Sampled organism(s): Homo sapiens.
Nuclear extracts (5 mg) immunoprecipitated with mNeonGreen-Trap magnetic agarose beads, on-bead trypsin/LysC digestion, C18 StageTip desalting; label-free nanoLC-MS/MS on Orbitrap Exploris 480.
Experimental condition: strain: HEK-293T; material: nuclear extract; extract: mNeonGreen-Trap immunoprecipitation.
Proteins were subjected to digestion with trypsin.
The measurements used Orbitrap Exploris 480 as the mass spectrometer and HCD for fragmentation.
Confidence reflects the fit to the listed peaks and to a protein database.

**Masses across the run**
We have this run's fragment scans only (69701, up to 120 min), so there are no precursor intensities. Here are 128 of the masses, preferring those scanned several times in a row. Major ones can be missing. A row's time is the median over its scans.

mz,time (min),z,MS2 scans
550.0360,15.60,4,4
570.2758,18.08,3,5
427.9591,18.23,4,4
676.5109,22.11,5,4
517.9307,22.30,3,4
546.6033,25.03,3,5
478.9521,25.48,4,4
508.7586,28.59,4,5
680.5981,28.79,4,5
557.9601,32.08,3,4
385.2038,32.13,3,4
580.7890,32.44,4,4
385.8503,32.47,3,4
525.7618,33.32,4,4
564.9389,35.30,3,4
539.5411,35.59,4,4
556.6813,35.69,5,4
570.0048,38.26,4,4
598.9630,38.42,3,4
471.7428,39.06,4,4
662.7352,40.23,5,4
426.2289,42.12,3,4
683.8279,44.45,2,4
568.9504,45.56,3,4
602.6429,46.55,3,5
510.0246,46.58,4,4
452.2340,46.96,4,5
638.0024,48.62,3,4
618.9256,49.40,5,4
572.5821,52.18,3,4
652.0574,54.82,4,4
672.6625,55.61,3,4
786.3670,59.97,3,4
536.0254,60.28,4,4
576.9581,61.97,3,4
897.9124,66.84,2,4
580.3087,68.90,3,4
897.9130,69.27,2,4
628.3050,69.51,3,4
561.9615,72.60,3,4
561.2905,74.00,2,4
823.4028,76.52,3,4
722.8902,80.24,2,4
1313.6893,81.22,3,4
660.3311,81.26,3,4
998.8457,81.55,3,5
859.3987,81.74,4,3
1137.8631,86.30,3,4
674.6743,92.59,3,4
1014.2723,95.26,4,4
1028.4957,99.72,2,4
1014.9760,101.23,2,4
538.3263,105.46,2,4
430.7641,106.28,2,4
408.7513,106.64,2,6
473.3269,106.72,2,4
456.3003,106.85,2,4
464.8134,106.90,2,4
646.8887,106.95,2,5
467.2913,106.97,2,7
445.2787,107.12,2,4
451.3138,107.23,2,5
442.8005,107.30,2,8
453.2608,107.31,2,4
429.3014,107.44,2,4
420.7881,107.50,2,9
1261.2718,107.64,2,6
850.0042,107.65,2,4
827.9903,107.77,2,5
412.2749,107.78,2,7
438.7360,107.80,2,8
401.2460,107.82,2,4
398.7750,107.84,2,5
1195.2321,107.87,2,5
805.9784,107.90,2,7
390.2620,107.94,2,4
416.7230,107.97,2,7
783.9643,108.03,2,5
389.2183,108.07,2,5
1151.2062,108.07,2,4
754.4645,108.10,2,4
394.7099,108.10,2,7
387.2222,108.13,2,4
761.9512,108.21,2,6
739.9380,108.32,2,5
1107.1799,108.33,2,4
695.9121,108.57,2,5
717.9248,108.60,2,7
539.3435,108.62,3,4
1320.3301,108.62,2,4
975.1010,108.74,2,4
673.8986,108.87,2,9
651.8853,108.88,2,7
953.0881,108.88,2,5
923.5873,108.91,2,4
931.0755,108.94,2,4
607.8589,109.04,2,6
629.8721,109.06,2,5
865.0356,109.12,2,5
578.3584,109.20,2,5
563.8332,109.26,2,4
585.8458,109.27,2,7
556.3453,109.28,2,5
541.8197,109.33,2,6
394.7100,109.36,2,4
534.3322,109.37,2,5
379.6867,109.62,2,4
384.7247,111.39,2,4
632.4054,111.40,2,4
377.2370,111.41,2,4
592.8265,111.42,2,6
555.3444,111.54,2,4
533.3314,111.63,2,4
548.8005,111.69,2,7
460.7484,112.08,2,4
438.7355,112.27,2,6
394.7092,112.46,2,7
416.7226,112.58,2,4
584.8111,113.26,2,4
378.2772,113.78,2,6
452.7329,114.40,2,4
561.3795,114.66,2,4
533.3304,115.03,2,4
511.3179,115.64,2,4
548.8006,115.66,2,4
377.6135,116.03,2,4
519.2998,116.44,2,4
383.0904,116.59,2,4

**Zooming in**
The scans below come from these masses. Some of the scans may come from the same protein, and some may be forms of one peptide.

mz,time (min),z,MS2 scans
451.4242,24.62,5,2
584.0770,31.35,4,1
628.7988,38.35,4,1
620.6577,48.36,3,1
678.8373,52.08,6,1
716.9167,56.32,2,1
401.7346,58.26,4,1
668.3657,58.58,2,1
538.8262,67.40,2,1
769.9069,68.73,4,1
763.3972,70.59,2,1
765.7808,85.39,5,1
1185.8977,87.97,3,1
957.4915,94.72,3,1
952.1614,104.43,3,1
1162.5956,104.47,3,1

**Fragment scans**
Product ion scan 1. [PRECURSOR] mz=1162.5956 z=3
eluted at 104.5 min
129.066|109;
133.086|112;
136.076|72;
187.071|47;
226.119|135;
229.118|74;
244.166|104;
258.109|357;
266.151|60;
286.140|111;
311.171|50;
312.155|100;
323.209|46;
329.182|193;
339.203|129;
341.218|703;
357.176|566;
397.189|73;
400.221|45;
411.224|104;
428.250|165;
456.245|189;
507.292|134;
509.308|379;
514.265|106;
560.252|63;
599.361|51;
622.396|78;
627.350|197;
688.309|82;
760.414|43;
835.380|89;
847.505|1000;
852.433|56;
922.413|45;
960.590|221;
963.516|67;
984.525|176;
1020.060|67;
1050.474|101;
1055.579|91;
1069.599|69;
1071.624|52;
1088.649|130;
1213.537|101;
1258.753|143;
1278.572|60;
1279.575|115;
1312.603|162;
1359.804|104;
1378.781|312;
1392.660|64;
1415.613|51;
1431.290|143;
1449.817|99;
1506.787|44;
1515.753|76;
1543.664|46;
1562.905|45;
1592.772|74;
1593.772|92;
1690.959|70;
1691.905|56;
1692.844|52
Top candidate: AGEVVPPAMYQFSQYVCQQTGLQIPQLPAPPK, probability 90%
From: MICOS complex subunit MIC13 (MICOS13, Q5XKP0)
Peak assignments: 847.505 [y8+], 341.218 [y3+], 357.176 [b4+], 509.308 [y5+], 258.109 [b3+], 960.590 [y9+], 329.182 [a4+], 456.245 [b5+], 428.250 [a5+], 1258.753 [y12+], 226.119 [internal PQ], 507.292 [internal PQLPA], 1088.649 [y10+], 339.203 [internal QIP], 286.140 [internal GEV], 129.066 [b2+], 1359.804 [y13+], 244.166 [y2+], 688.309 [internal PPAMYQ], 622.396 [y6+], 1515.753 [y27++], 229.118 [internal EV], 397.189 [internal PPAM], 136.076 [imm(Y)], 560.252 [internal PPAMY], 266.151 [internal PPA], 852.433 [b9+], 1071.624 [y10-NH3+], 187.071 [internal GE], 323.209 [y3-H2O+], 400.221 [internal QTGL]

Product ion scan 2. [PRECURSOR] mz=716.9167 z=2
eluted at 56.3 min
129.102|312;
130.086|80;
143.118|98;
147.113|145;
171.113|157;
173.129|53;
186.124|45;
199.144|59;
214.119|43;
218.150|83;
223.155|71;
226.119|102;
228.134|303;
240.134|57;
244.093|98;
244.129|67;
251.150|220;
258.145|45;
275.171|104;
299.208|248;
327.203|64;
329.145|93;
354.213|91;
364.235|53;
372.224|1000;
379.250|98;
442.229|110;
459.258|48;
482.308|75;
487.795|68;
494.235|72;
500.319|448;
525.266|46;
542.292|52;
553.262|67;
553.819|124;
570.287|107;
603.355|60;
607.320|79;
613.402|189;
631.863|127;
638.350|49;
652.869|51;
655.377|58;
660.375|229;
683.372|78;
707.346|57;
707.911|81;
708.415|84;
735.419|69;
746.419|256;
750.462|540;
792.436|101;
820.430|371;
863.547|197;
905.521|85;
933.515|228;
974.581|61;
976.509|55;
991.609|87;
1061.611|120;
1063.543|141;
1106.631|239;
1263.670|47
Top candidate: KLKTGGNFKPSQK, probability 65%; else KLKTGGNFKSPQK, probability 25%
The order of two neighbouring residues is in doubt.
From: Tuftelin-interacting protein 11 (TFIP11, Q9UBB9), if the peptide is right
Peak assignments under the best match: 129.102 [y1-H2O+], 147.113 [y1+], 1063.543 [y10+], 442.229 [y4-NH3+], 275.171 [y2+], 708.415 [precursor-NH3++], 707.911 [precursor-H2O++], 130.086 [y1-NH3+], 487.795 [b9++], 974.581 [b9+], 652.869 [y12++], 459.258 [y4+], 258.145 [y2-NH3+]

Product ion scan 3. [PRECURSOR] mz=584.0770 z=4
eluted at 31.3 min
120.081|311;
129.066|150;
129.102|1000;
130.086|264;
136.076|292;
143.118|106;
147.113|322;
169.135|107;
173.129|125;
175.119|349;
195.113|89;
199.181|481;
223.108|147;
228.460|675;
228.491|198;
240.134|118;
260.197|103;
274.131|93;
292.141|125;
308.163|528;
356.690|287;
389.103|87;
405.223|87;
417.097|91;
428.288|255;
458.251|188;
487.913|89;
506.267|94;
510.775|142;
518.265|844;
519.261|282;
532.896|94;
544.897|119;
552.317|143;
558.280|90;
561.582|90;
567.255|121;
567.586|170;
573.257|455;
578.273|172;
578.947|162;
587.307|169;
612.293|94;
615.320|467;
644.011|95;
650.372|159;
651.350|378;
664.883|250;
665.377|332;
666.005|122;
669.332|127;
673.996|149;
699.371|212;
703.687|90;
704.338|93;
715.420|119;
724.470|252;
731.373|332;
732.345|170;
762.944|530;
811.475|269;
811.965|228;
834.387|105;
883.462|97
Top candidate: KEM[Oxidation]LPPPPVSSSSQKPAKPALK, probability 90%
From: AF4/FMR2 family member 1 (AFF1, P51825)
Peak assignments: 129.102 [y1-H2O+], 518.265 [b4+], 762.944 [y15++], 308.163 [b5++], 615.320 [b5+], 147.113 [y1+], 356.690 [b6++], 811.475 [y16++], 130.086 [y1-NH3+], 428.288 [y4+], 724.470 [y7+], 664.883 [y13++], 240.134 [b2-H2O+], 260.197 [y2+]

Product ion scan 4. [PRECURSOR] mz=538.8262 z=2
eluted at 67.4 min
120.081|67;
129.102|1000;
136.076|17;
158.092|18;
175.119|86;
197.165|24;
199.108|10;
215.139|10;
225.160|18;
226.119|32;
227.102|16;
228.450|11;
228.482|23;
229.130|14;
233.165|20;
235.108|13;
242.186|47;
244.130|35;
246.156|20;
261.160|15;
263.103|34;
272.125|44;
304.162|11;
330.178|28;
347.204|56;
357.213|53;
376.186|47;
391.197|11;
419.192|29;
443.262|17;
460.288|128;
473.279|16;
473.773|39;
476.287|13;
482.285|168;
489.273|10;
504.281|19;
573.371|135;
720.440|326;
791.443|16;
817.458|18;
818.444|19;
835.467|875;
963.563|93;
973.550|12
Top candidate: IKDFLLTAR, probability 99%
From: Large ribosomal subunit protein eL38 (RPL38, P63173)
Peak assignments: 835.467 [y7+], 720.440 [y6+], 482.285 [y8++], 573.371 [y5+], 460.288 [y4+], 963.563 [y8+], 175.119 [y1+], 120.081 [imm(F)], 347.204 [y3+], 357.213 [b3+], 376.186 [internal DFL], 242.186 [b2+], 473.773 [y8-NH3++], 244.130 [b4-NH3++], 263.103 [internal DF], 330.178 [y3-NH3+], 246.156 [y2+], 233.165 [internal FL-CO], 504.281 [b4+], 818.444 [y7-NH3+], 817.458 [y7-H2O+], 158.092 [y1-NH3+], 225.160 [b2-NH3+], 443.262 [y4-NH3+], 473.279 [y8-H2O++], 261.160 [internal FL], 229.130 [y2-NH3+], 476.287 [a4+], 235.108 [internal DF-CO], 391.197 [internal KDF], 215.139 [internal LT], 489.273 [internal DFLL]

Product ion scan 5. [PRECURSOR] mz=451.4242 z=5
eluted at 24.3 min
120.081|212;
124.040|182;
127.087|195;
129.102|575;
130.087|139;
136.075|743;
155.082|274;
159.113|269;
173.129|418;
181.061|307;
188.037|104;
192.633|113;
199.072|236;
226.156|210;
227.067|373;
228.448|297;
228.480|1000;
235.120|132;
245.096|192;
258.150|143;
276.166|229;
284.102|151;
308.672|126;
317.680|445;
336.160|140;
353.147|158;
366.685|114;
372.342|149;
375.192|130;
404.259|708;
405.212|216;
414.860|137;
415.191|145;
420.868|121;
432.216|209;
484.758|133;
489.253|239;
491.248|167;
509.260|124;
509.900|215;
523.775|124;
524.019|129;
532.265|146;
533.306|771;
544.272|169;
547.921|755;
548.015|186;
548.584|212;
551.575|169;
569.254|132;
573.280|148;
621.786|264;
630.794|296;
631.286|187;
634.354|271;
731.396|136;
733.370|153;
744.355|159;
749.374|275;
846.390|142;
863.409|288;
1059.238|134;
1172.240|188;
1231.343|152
Top candidate: QDGPM[Oxidation]PKPHSVSLNDTETRK, probability 90%
From: Vesicle-associated membrane protein-associated protein A (VAPA, Q9P0L0)
Peak assignments: 533.306 [y4+], 404.259 [y3+], 129.102 [y1-H2O+], 317.680 [y5++], 227.067 [b2-NH3+], 630.794 [b12-NH3++], 863.409 [y7+], 749.374 [y6+], 634.354 [y5+], 432.216 [y7++], 744.355 [b14-NH3++], 733.370 [y13-H2O++], 532.265 [y9++], 258.150 [y4-H2O++], 846.390 [y7-NH3+], 130.087 [y1-NH3+], 375.192 [y6++], 308.672 [y5-H2O++], 366.685 [y6-NH3++]

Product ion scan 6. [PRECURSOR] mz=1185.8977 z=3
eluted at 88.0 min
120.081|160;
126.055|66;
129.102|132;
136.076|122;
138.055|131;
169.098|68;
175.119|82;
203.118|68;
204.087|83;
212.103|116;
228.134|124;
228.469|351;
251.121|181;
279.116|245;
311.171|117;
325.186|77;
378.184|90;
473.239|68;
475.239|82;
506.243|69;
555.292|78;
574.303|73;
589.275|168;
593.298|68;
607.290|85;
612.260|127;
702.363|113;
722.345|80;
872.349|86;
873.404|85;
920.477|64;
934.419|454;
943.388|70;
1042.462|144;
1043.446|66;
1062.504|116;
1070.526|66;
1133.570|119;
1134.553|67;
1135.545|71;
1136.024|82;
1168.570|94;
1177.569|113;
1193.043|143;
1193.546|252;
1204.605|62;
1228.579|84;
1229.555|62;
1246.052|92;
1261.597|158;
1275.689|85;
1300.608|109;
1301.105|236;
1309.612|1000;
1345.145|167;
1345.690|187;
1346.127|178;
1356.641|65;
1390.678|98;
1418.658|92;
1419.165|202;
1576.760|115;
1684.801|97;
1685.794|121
Top candidate: FMVQTIFAPPNTSDMEAVWKEAKPDELMDSK, probability 90%
From: Vesicle-associated membrane protein-associated protein A (VAPA, Q9P0L0)
Peak assignments: 1309.612 [y23++], 934.419 [y8+], 279.116 [b2+], 1301.105 [y23-NH3++], 1419.165 [y25++ isotope], 251.121 [a2+], 589.275 [b5-H2O+], 1345.145 [y24++], 120.081 [imm(F)], 129.102 [y1-H2O+], 612.260 [internal PPNTSD], 228.134 [internal VQ], 1133.570 [y10+], 212.103 [internal PN], 1062.504 [y9+], 1576.760 [y13+], 702.363 [b6-H2O+], 1300.608 [y23-H2O++], 1390.678 [y12+], 1418.658 [y25++], 378.184 [b3+], 607.290 [b5+], 722.345 [y6+], 506.243 [b4+], 169.098 [internal AP], 593.298 [y5+], 920.477 [b8-H2O+]

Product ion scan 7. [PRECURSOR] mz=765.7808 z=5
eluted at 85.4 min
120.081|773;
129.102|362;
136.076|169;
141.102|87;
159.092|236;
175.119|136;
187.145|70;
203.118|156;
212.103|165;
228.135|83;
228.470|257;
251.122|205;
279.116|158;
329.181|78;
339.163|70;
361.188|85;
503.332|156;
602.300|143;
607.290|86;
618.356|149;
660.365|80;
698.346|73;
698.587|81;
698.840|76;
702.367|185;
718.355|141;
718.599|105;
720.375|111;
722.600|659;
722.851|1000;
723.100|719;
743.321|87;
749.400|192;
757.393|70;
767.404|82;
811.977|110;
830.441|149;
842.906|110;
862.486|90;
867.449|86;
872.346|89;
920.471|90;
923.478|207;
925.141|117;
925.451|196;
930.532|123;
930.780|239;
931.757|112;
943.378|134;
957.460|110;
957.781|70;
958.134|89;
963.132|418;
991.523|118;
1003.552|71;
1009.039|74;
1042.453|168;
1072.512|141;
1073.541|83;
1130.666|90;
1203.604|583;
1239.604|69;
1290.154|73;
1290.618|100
Compared with scan 6, this peptide measures about 269.20 Da heavier. Recurring here: that scan's b2+ and b5+. Moved by the same mass: that scan's y5+ to 862.486 (y7+ here), y6+ to 991.523 (y8+ here), y8+ to 1203.604 (y10+ here).
Top candidate: FMVQTIFAPPNTSDMEAVWKEAKPDELMDSKLR, probability 99%
From: Vesicle-associated membrane protein-associated protein A (VAPA, Q9P0L0)
Peak assignments: 120.081 [imm(F)], 1203.604 [y10+], 963.132 [y25+++], 930.780 [y24+++], 159.092 [imm(W)], 923.478 [y15++], 251.122 [a2+], 749.400 [y6+], 702.367 [b6-H2O+], 212.103 [internal PN], 279.116 [b2+], 503.332 [y4+], 618.356 [y5+], 830.441 [y14++], 602.300 [y10++], 175.119 [y1+], 991.523 [y8+], 720.375 [b6+], 862.486 [y7+], 920.471 [b8-H2O+], 867.449 [b7+], 607.290 [b5+], 228.135 [internal VQ], 1073.541 [y28+++], 329.181 [internal VQT], 757.393 [y13-H2O++], 1239.604 [y21++]

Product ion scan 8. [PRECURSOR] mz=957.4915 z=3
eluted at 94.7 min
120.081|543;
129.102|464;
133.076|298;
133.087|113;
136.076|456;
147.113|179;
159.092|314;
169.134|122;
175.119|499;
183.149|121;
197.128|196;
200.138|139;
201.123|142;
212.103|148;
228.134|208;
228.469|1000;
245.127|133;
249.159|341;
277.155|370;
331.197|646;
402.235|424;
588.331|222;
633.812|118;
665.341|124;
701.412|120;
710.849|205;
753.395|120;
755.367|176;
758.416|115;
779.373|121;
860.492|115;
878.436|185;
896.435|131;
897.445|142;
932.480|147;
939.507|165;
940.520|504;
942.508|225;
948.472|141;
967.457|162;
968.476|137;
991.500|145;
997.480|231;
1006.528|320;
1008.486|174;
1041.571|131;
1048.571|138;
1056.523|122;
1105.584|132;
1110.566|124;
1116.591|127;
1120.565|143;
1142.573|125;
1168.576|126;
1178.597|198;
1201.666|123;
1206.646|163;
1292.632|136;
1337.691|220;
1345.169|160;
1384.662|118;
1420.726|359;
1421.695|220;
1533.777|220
Top candidate: IYFPIRDSWNAGIMTVM[Oxidation]SALSVAPSK, probability 99%
From: MICOS complex subunit MIC13 (MICOS13, Q5XKP0)
Peak assignments: 331.197 [y3+], 120.081 [imm(F)], 129.102 [y1-H2O+], 136.076 [imm(Y)], 402.235 [y4+], 277.155 [b2+], 1420.726 [b12+], 249.159 [a2+], 1006.528 [y10+], 159.092 [imm(W)], 997.480 [b17-H2O++], 588.331 [y6+], 1337.691 [y13+], 1533.777 [b13+], 710.849 [b12++], 1178.597 [b9+], 147.113 [y1+], 1206.646 [y12+], 201.123 [internal TV], 1292.632 [b10+], 245.127 [internal FP], 1105.584 [y11+], 701.412 [y7+]

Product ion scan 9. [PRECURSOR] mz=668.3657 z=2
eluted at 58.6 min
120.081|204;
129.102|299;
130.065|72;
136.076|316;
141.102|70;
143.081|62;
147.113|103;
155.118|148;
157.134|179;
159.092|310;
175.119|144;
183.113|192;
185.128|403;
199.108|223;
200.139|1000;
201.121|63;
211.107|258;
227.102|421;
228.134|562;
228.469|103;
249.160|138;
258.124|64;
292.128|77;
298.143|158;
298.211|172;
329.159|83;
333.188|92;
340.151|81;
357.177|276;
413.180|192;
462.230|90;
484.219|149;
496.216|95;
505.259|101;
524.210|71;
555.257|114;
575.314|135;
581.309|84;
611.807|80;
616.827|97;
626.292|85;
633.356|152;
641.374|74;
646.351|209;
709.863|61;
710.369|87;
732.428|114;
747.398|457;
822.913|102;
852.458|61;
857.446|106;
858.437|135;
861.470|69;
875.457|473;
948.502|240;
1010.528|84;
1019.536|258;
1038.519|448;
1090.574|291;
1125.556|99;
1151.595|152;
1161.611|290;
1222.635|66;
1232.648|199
Top candidate: LALYQTAIESAR, probability 99%
From: Coiled-coil and C2 domain-containing protein 1A (CC2D1A, Q6P1N0)
Peak assignments: 875.457 [y8+], 747.398 [y7+], 1038.519 [y9+], 185.128 [b2+], 136.076 [imm(Y)], 1090.574 [b10+], 1161.611 [b11+], 646.351 [y6+], 157.134 [a2+], 298.211 [b3+], 1151.595 [y10+], 175.119 [y1+], 575.314 [y5+], 858.437 [y8-NH3+], 857.446 [y8-H2O+], 333.188 [y3+], 462.230 [y4+], 1222.635 [y11+]
Probably co-isolated: NLEPEWAAAASEVKEQTK [z=3] - 147.113 [y1+], 228.134 [b2+], 357.177 [b3+], 505.259 [y4+], 633.356 [y5+], 732.428 [y6+], 861.470 [y7+], 948.502 [y8+], 1019.536 [y9+], 1232.648 [y12+]

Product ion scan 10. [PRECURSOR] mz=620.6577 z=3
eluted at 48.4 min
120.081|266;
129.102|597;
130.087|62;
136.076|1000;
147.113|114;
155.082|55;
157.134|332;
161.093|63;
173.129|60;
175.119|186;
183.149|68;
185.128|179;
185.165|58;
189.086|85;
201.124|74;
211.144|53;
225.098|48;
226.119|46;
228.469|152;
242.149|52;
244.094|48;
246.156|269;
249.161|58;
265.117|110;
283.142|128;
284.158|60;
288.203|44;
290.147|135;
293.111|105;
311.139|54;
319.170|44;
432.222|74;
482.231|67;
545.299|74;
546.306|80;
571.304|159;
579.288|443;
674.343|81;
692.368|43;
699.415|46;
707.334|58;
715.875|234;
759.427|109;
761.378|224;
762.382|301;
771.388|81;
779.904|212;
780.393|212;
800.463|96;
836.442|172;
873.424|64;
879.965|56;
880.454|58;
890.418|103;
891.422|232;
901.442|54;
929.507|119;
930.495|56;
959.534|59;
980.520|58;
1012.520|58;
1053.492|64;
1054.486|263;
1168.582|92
Top candidate: TSLQGEREPGLLPYGSR, probability 99%
From: AF4/FMR2 family member 1 (AFF1, P51825)
Peak assignments: 136.076 [imm(Y)], 579.288 [y5+], 762.382 [b14-H2O++], 715.875 [y13++], 779.904 [y14++], 175.119 [y1+], 836.442 [y15++], 290.147 [y5++], 1168.582 [b11+], 189.086 [b2+], 771.388 [b14++], 482.231 [y4+], 161.093 [a2+], 284.158 [b3-H2O+], 959.534 [y9+], 879.965 [y16++], 901.442 [b8+], 319.170 [y3+], 692.368 [y6+]
Probably co-isolated: ALYESELADAR [z=2] - 185.128 [b2+], 246.156 [y2+], 432.222 [y4+], 545.299 [y5+], 674.343 [y6+], 761.378 [y7+], 890.418 [y8+]

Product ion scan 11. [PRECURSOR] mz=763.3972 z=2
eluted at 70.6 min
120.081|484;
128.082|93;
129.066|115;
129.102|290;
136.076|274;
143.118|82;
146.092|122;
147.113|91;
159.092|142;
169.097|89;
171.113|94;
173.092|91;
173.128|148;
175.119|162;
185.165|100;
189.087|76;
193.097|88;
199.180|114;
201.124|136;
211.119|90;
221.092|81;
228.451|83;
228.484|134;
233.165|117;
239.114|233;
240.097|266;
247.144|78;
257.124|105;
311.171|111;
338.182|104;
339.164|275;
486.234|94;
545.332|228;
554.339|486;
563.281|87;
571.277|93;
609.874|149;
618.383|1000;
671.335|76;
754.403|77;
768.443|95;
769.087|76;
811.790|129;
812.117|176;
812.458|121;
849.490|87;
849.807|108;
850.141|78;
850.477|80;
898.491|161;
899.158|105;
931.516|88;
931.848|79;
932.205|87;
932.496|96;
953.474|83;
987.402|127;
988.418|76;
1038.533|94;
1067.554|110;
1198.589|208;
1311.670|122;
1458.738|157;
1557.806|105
Top candidate: QKNDVEGAKMHLR, probability 45%; else something else, probability 55%
From: Coiled-coil and C2 domain-containing protein 1A (CC2D1A, Q6P1N0), if the peptide is right
Peak assignments: 175.119 [y1+], 812.458 [y7+], 486.234 [b4+], 953.474 [b9-NH3+], 754.403 [precursor-H2O++]

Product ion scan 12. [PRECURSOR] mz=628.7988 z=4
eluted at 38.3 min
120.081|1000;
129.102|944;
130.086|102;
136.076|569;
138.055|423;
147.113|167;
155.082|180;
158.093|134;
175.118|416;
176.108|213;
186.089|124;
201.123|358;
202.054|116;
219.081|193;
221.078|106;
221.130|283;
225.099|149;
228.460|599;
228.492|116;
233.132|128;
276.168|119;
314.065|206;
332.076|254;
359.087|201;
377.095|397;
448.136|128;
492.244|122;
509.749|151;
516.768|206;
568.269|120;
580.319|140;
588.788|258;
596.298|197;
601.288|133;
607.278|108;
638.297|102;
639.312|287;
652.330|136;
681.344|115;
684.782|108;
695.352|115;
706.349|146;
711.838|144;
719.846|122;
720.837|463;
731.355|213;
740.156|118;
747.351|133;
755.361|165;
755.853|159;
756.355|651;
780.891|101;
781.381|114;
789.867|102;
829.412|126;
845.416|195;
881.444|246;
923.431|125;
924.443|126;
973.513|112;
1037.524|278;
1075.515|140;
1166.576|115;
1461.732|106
Top candidate: FTNANFQEVSAHTSSGKDVSETR, probability 90%
From: Protein AF-10 (MLLT10, P55197)
Peak assignments: 120.081 [imm(F)], 175.118 [y1+], 221.130 [a2+], 731.355 [y14++], 845.416 [y16++], 755.361 [y21+++], 706.349 [y6+], 1075.515 [y20++], 158.093 [y1-NH3+], 492.244 [y4+], 276.168 [y2+], 1166.576 [y11+], 780.891 [y15++]

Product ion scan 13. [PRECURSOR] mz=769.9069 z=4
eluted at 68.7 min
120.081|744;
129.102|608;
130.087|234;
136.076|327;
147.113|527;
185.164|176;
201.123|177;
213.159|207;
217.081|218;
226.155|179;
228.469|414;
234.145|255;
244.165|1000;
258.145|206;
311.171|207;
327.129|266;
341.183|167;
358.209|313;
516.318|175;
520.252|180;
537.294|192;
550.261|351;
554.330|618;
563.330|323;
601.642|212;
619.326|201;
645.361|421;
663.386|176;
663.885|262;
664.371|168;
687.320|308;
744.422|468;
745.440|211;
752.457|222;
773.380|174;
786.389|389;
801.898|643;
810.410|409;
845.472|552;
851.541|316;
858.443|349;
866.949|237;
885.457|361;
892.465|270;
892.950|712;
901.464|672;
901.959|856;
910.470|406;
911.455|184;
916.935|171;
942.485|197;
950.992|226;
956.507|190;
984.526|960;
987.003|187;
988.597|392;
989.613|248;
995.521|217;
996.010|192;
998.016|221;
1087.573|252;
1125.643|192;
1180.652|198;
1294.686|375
Top candidate: QGTLHVGDEIREINGISVANQTVEQLQK, probability 90%
From: Peripheral plasma membrane protein CASK (CASK, O14936)
Peak assignments: 901.959 [b17-NH3++], 901.464 [b17-H2O++], 801.898 [b15-NH3++], 129.102 [y1-H2O+], 845.472 [y7+], 147.113 [y1+], 744.422 [y6+], 645.361 [y5+], 810.410 [b15++], 910.470 [b17++], 858.443 [b16-NH3++], 1087.573 [y9+], 866.949 [b16++], 130.087 [y1-NH3+], 950.992 [b18-H2O++], 995.521 [b19++], 258.145 [y2-NH3+], 619.326 [b6-NH3+], 956.507 [y8-NH3+], 987.003 [b19-NH3++], 520.252 [b5-NH3+], 516.318 [y4+], 773.380 [b14-NH3++]

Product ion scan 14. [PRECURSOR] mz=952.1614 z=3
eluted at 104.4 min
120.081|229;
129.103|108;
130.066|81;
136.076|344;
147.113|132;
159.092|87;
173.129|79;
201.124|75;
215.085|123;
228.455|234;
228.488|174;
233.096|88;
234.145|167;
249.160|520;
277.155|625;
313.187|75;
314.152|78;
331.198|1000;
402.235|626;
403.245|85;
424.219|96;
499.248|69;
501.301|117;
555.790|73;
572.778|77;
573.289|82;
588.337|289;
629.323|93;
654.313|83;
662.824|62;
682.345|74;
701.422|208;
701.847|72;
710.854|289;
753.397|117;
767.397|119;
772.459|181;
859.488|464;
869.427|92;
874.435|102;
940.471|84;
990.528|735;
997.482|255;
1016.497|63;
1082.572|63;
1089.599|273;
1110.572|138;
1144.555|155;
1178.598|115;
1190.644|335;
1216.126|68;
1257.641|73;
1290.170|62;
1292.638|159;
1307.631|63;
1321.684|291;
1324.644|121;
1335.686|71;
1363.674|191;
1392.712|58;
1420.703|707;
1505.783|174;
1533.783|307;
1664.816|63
Compared with scan 8, the neutral mass is about 15.99 Da lighter. Shared peaks include scan 8's b12+, b12++, b13+, y1+, y3+, y4+, y6+ and y7+. Moved by the same mass: scan 8's y10+ to 990.528, y11+ to 1089.599, y12+ to 1190.644, y13+ to 1321.684.
Top candidate: IYFPIRDSWNAGIMTVMSALSVAPSK, probability 99%
From: MICOS complex subunit MIC13 (MICOS13, Q5XKP0)
Peak assignments: 331.198 [y3+], 990.528 [y10+], 1420.703 [b12+], 402.235 [y4+], 277.155 [b2+], 249.160 [a2+], 859.488 [y9+], 136.076 [imm(Y)], 1190.644 [y12+], 1533.783 [b13+], 1321.684 [y13+], 710.854 [b12++], 588.337 [y6+], 1089.599 [y11+], 120.081 [imm(F)], 701.422 [y7+], 1363.674 [b11+], 772.459 [y8+], 1505.783 [a13+], 234.145 [y2+], 1292.638 [b10+], 147.113 [y1+], 215.085 [internal MT-H2O], 767.397 [b13++], 501.301 [y5+], 1178.598 [b9+], 129.103 [y1-H2O+], 874.435 [b15-H2O++], 424.219 [b3+], 233.096 [internal MT], 159.092 [imm(W)], 173.129 [internal TV-CO], 201.124 [internal TV], 313.187 [y3-H2O+], 682.345 [b11++], 701.847 [b12-H2O++], 1335.686 [a11+], 1216.126 [y23++], 1664.816 [b14+], 1392.712 [a12+]

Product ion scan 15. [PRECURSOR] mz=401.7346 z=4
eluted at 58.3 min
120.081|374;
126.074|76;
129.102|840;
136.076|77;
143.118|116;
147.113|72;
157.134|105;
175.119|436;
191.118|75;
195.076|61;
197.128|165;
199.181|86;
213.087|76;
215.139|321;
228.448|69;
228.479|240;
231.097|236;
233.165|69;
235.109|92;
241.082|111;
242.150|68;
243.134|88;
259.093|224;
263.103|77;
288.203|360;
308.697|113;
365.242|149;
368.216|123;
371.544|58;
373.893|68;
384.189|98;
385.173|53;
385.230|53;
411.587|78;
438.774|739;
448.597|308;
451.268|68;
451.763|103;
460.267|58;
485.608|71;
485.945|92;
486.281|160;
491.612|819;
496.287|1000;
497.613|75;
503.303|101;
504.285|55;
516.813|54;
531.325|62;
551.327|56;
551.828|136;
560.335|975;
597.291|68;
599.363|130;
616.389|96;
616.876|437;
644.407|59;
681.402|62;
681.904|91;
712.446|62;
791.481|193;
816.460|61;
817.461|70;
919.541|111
Top candidate: IEEIKDFLLTARR, probability 99%
From: Large ribosomal subunit protein eL38 (RPL38, P63173)
Peak assignments: 496.287 [y8++], 560.335 [y9++], 438.774 [y7++], 616.876 [y10++], 175.119 [y1+], 120.081 [imm(F)], 215.139 [a2+], 231.097 [internal EE-CO], 259.093 [internal EE], 486.281 [y4-NH3+], 365.242 [y6++], 599.363 [y5-NH3+], 308.697 [y5++], 241.082 [internal EE-H2O], 503.303 [y4+], 616.389 [y5+], 235.109 [internal DF-CO], 681.904 [y11++ isotope], 243.134 [b2+], 411.587 [y10+++], 263.103 [internal DF], 497.613 [y12+++], 373.893 [y9+++], 712.446 [y6-NH3+], 681.402 [y11++], 551.327 [y9-H2O++], 504.285 [internal IKDF], 385.230 [y3-NH3+]
Probably co-isolated: VAIQFLKDIR [z=3] - 288.203 [y2+], 531.325 [y4+], 644.407 [y5+], 791.481 [y6+], 919.541 [y7+]

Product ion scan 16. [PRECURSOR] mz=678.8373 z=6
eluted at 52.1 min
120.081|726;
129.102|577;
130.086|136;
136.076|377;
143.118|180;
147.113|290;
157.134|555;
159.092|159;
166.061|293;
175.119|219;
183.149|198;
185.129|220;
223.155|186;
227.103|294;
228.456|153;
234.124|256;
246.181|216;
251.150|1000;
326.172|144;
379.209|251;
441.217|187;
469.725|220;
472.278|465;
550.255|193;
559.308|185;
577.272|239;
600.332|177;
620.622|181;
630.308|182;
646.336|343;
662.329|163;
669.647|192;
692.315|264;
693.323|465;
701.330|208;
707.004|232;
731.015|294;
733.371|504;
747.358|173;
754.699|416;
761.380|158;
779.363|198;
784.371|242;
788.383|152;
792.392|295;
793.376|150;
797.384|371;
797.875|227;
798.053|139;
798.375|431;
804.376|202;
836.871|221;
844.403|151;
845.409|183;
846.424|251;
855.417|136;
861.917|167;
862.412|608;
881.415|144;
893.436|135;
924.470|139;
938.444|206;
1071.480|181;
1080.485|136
Top candidate: ALSGPEPAKDNVEDRTPEHFALVPLTESQGPPHSGSGSR isolated at M+1, probability 85%; else something else, probability 15%
From: AF4/FMR2 family member 1 (AFF1, P51825)
Peak assignments: 120.081 [imm(F)], 157.134 [a2+], 754.699 [b21+++], 797.384 [y16++], 792.392 [b22+++], 731.015 [b20+++], 692.315 [y14++], 784.371 [y8+], 577.272 [y12++], 469.725 [y10++], 185.129 [b2+], 175.119 [y1+], 938.444 [y10+], 550.255 [y6+], 441.217 [y9++], 788.383 [y16-H2O++], 881.415 [y9+]

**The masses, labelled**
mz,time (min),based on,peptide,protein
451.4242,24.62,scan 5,QDGPM[Oxidation]PKPHSVSLNDTETRK,VAPA
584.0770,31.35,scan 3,KEM[Oxidation]LPPPPVSSSSQKPAKPALK,AFF1
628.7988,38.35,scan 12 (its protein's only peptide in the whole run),FTNANFQEVSAHTSSGKDVSETR,MLLT10 (rests on one peptide)
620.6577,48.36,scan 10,TSLQGEREPGLLPYGSR,AFF1
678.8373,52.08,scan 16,ALSGPEPAKDNVEDRTPEHFALVPLTESQGPPHSGSGSR isolated at M+1,AFF1
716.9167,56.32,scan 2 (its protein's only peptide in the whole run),KLKTGGNFKPSQK (uncertain),"TFIP11, if the peptide is right (rests on one peptide)"
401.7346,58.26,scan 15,IEEIKDFLLTARR,RPL38
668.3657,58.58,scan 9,LALYQTAIESAR,CC2D1A
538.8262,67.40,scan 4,IKDFLLTAR,RPL38
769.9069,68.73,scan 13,QGTLHVGDEIREINGISVANQTVEQLQK,CASK
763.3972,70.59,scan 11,QKNDVEGAKMHLR (only a guess),"CC2D1A, if the peptide is right"
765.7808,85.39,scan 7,FMVQTIFAPPNTSDMEAVWKEAKPDELMDSKLR,VAPA
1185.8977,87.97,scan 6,FMVQTIFAPPNTSDMEAVWKEAKPDELMDSK,VAPA
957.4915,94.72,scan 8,IYFPIRDSWNAGIMTVM[Oxidation]SALSVAPSK,MICOS13
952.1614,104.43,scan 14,IYFPIRDSWNAGIMTVMSALSVAPSK,MICOS13
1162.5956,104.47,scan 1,AGEVVPPAMYQFSQYVCQQTGLQIPQLPAPPK,MICOS13

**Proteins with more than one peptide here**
- Scans 1, 8 and 14: 2 peptides of MICOS complex subunit MIC13 (MICOS13, Q5XKP0). These scans cover residues 44-101 of its 118 residues.
- Scans 3, 10 and 16: 3 peptides of AF4/FMR2 family member 1 (AFF1, P51825). These scans cover residues 619-635, 682-720 and 862-883 of its 1210 residues.
- Scans 4 and 15: 2 peptides of Large ribosomal subunit protein eL38 (RPL38, P63173). These scans cover residues 5-17 of its 70 residues.
- Scans 5, 6 and 7: 3 peptides of Vesicle-associated membrane protein-associated protein A (VAPA, Q9P0L0). These scans cover residues 95-127 and 155-174 of its 249 residues.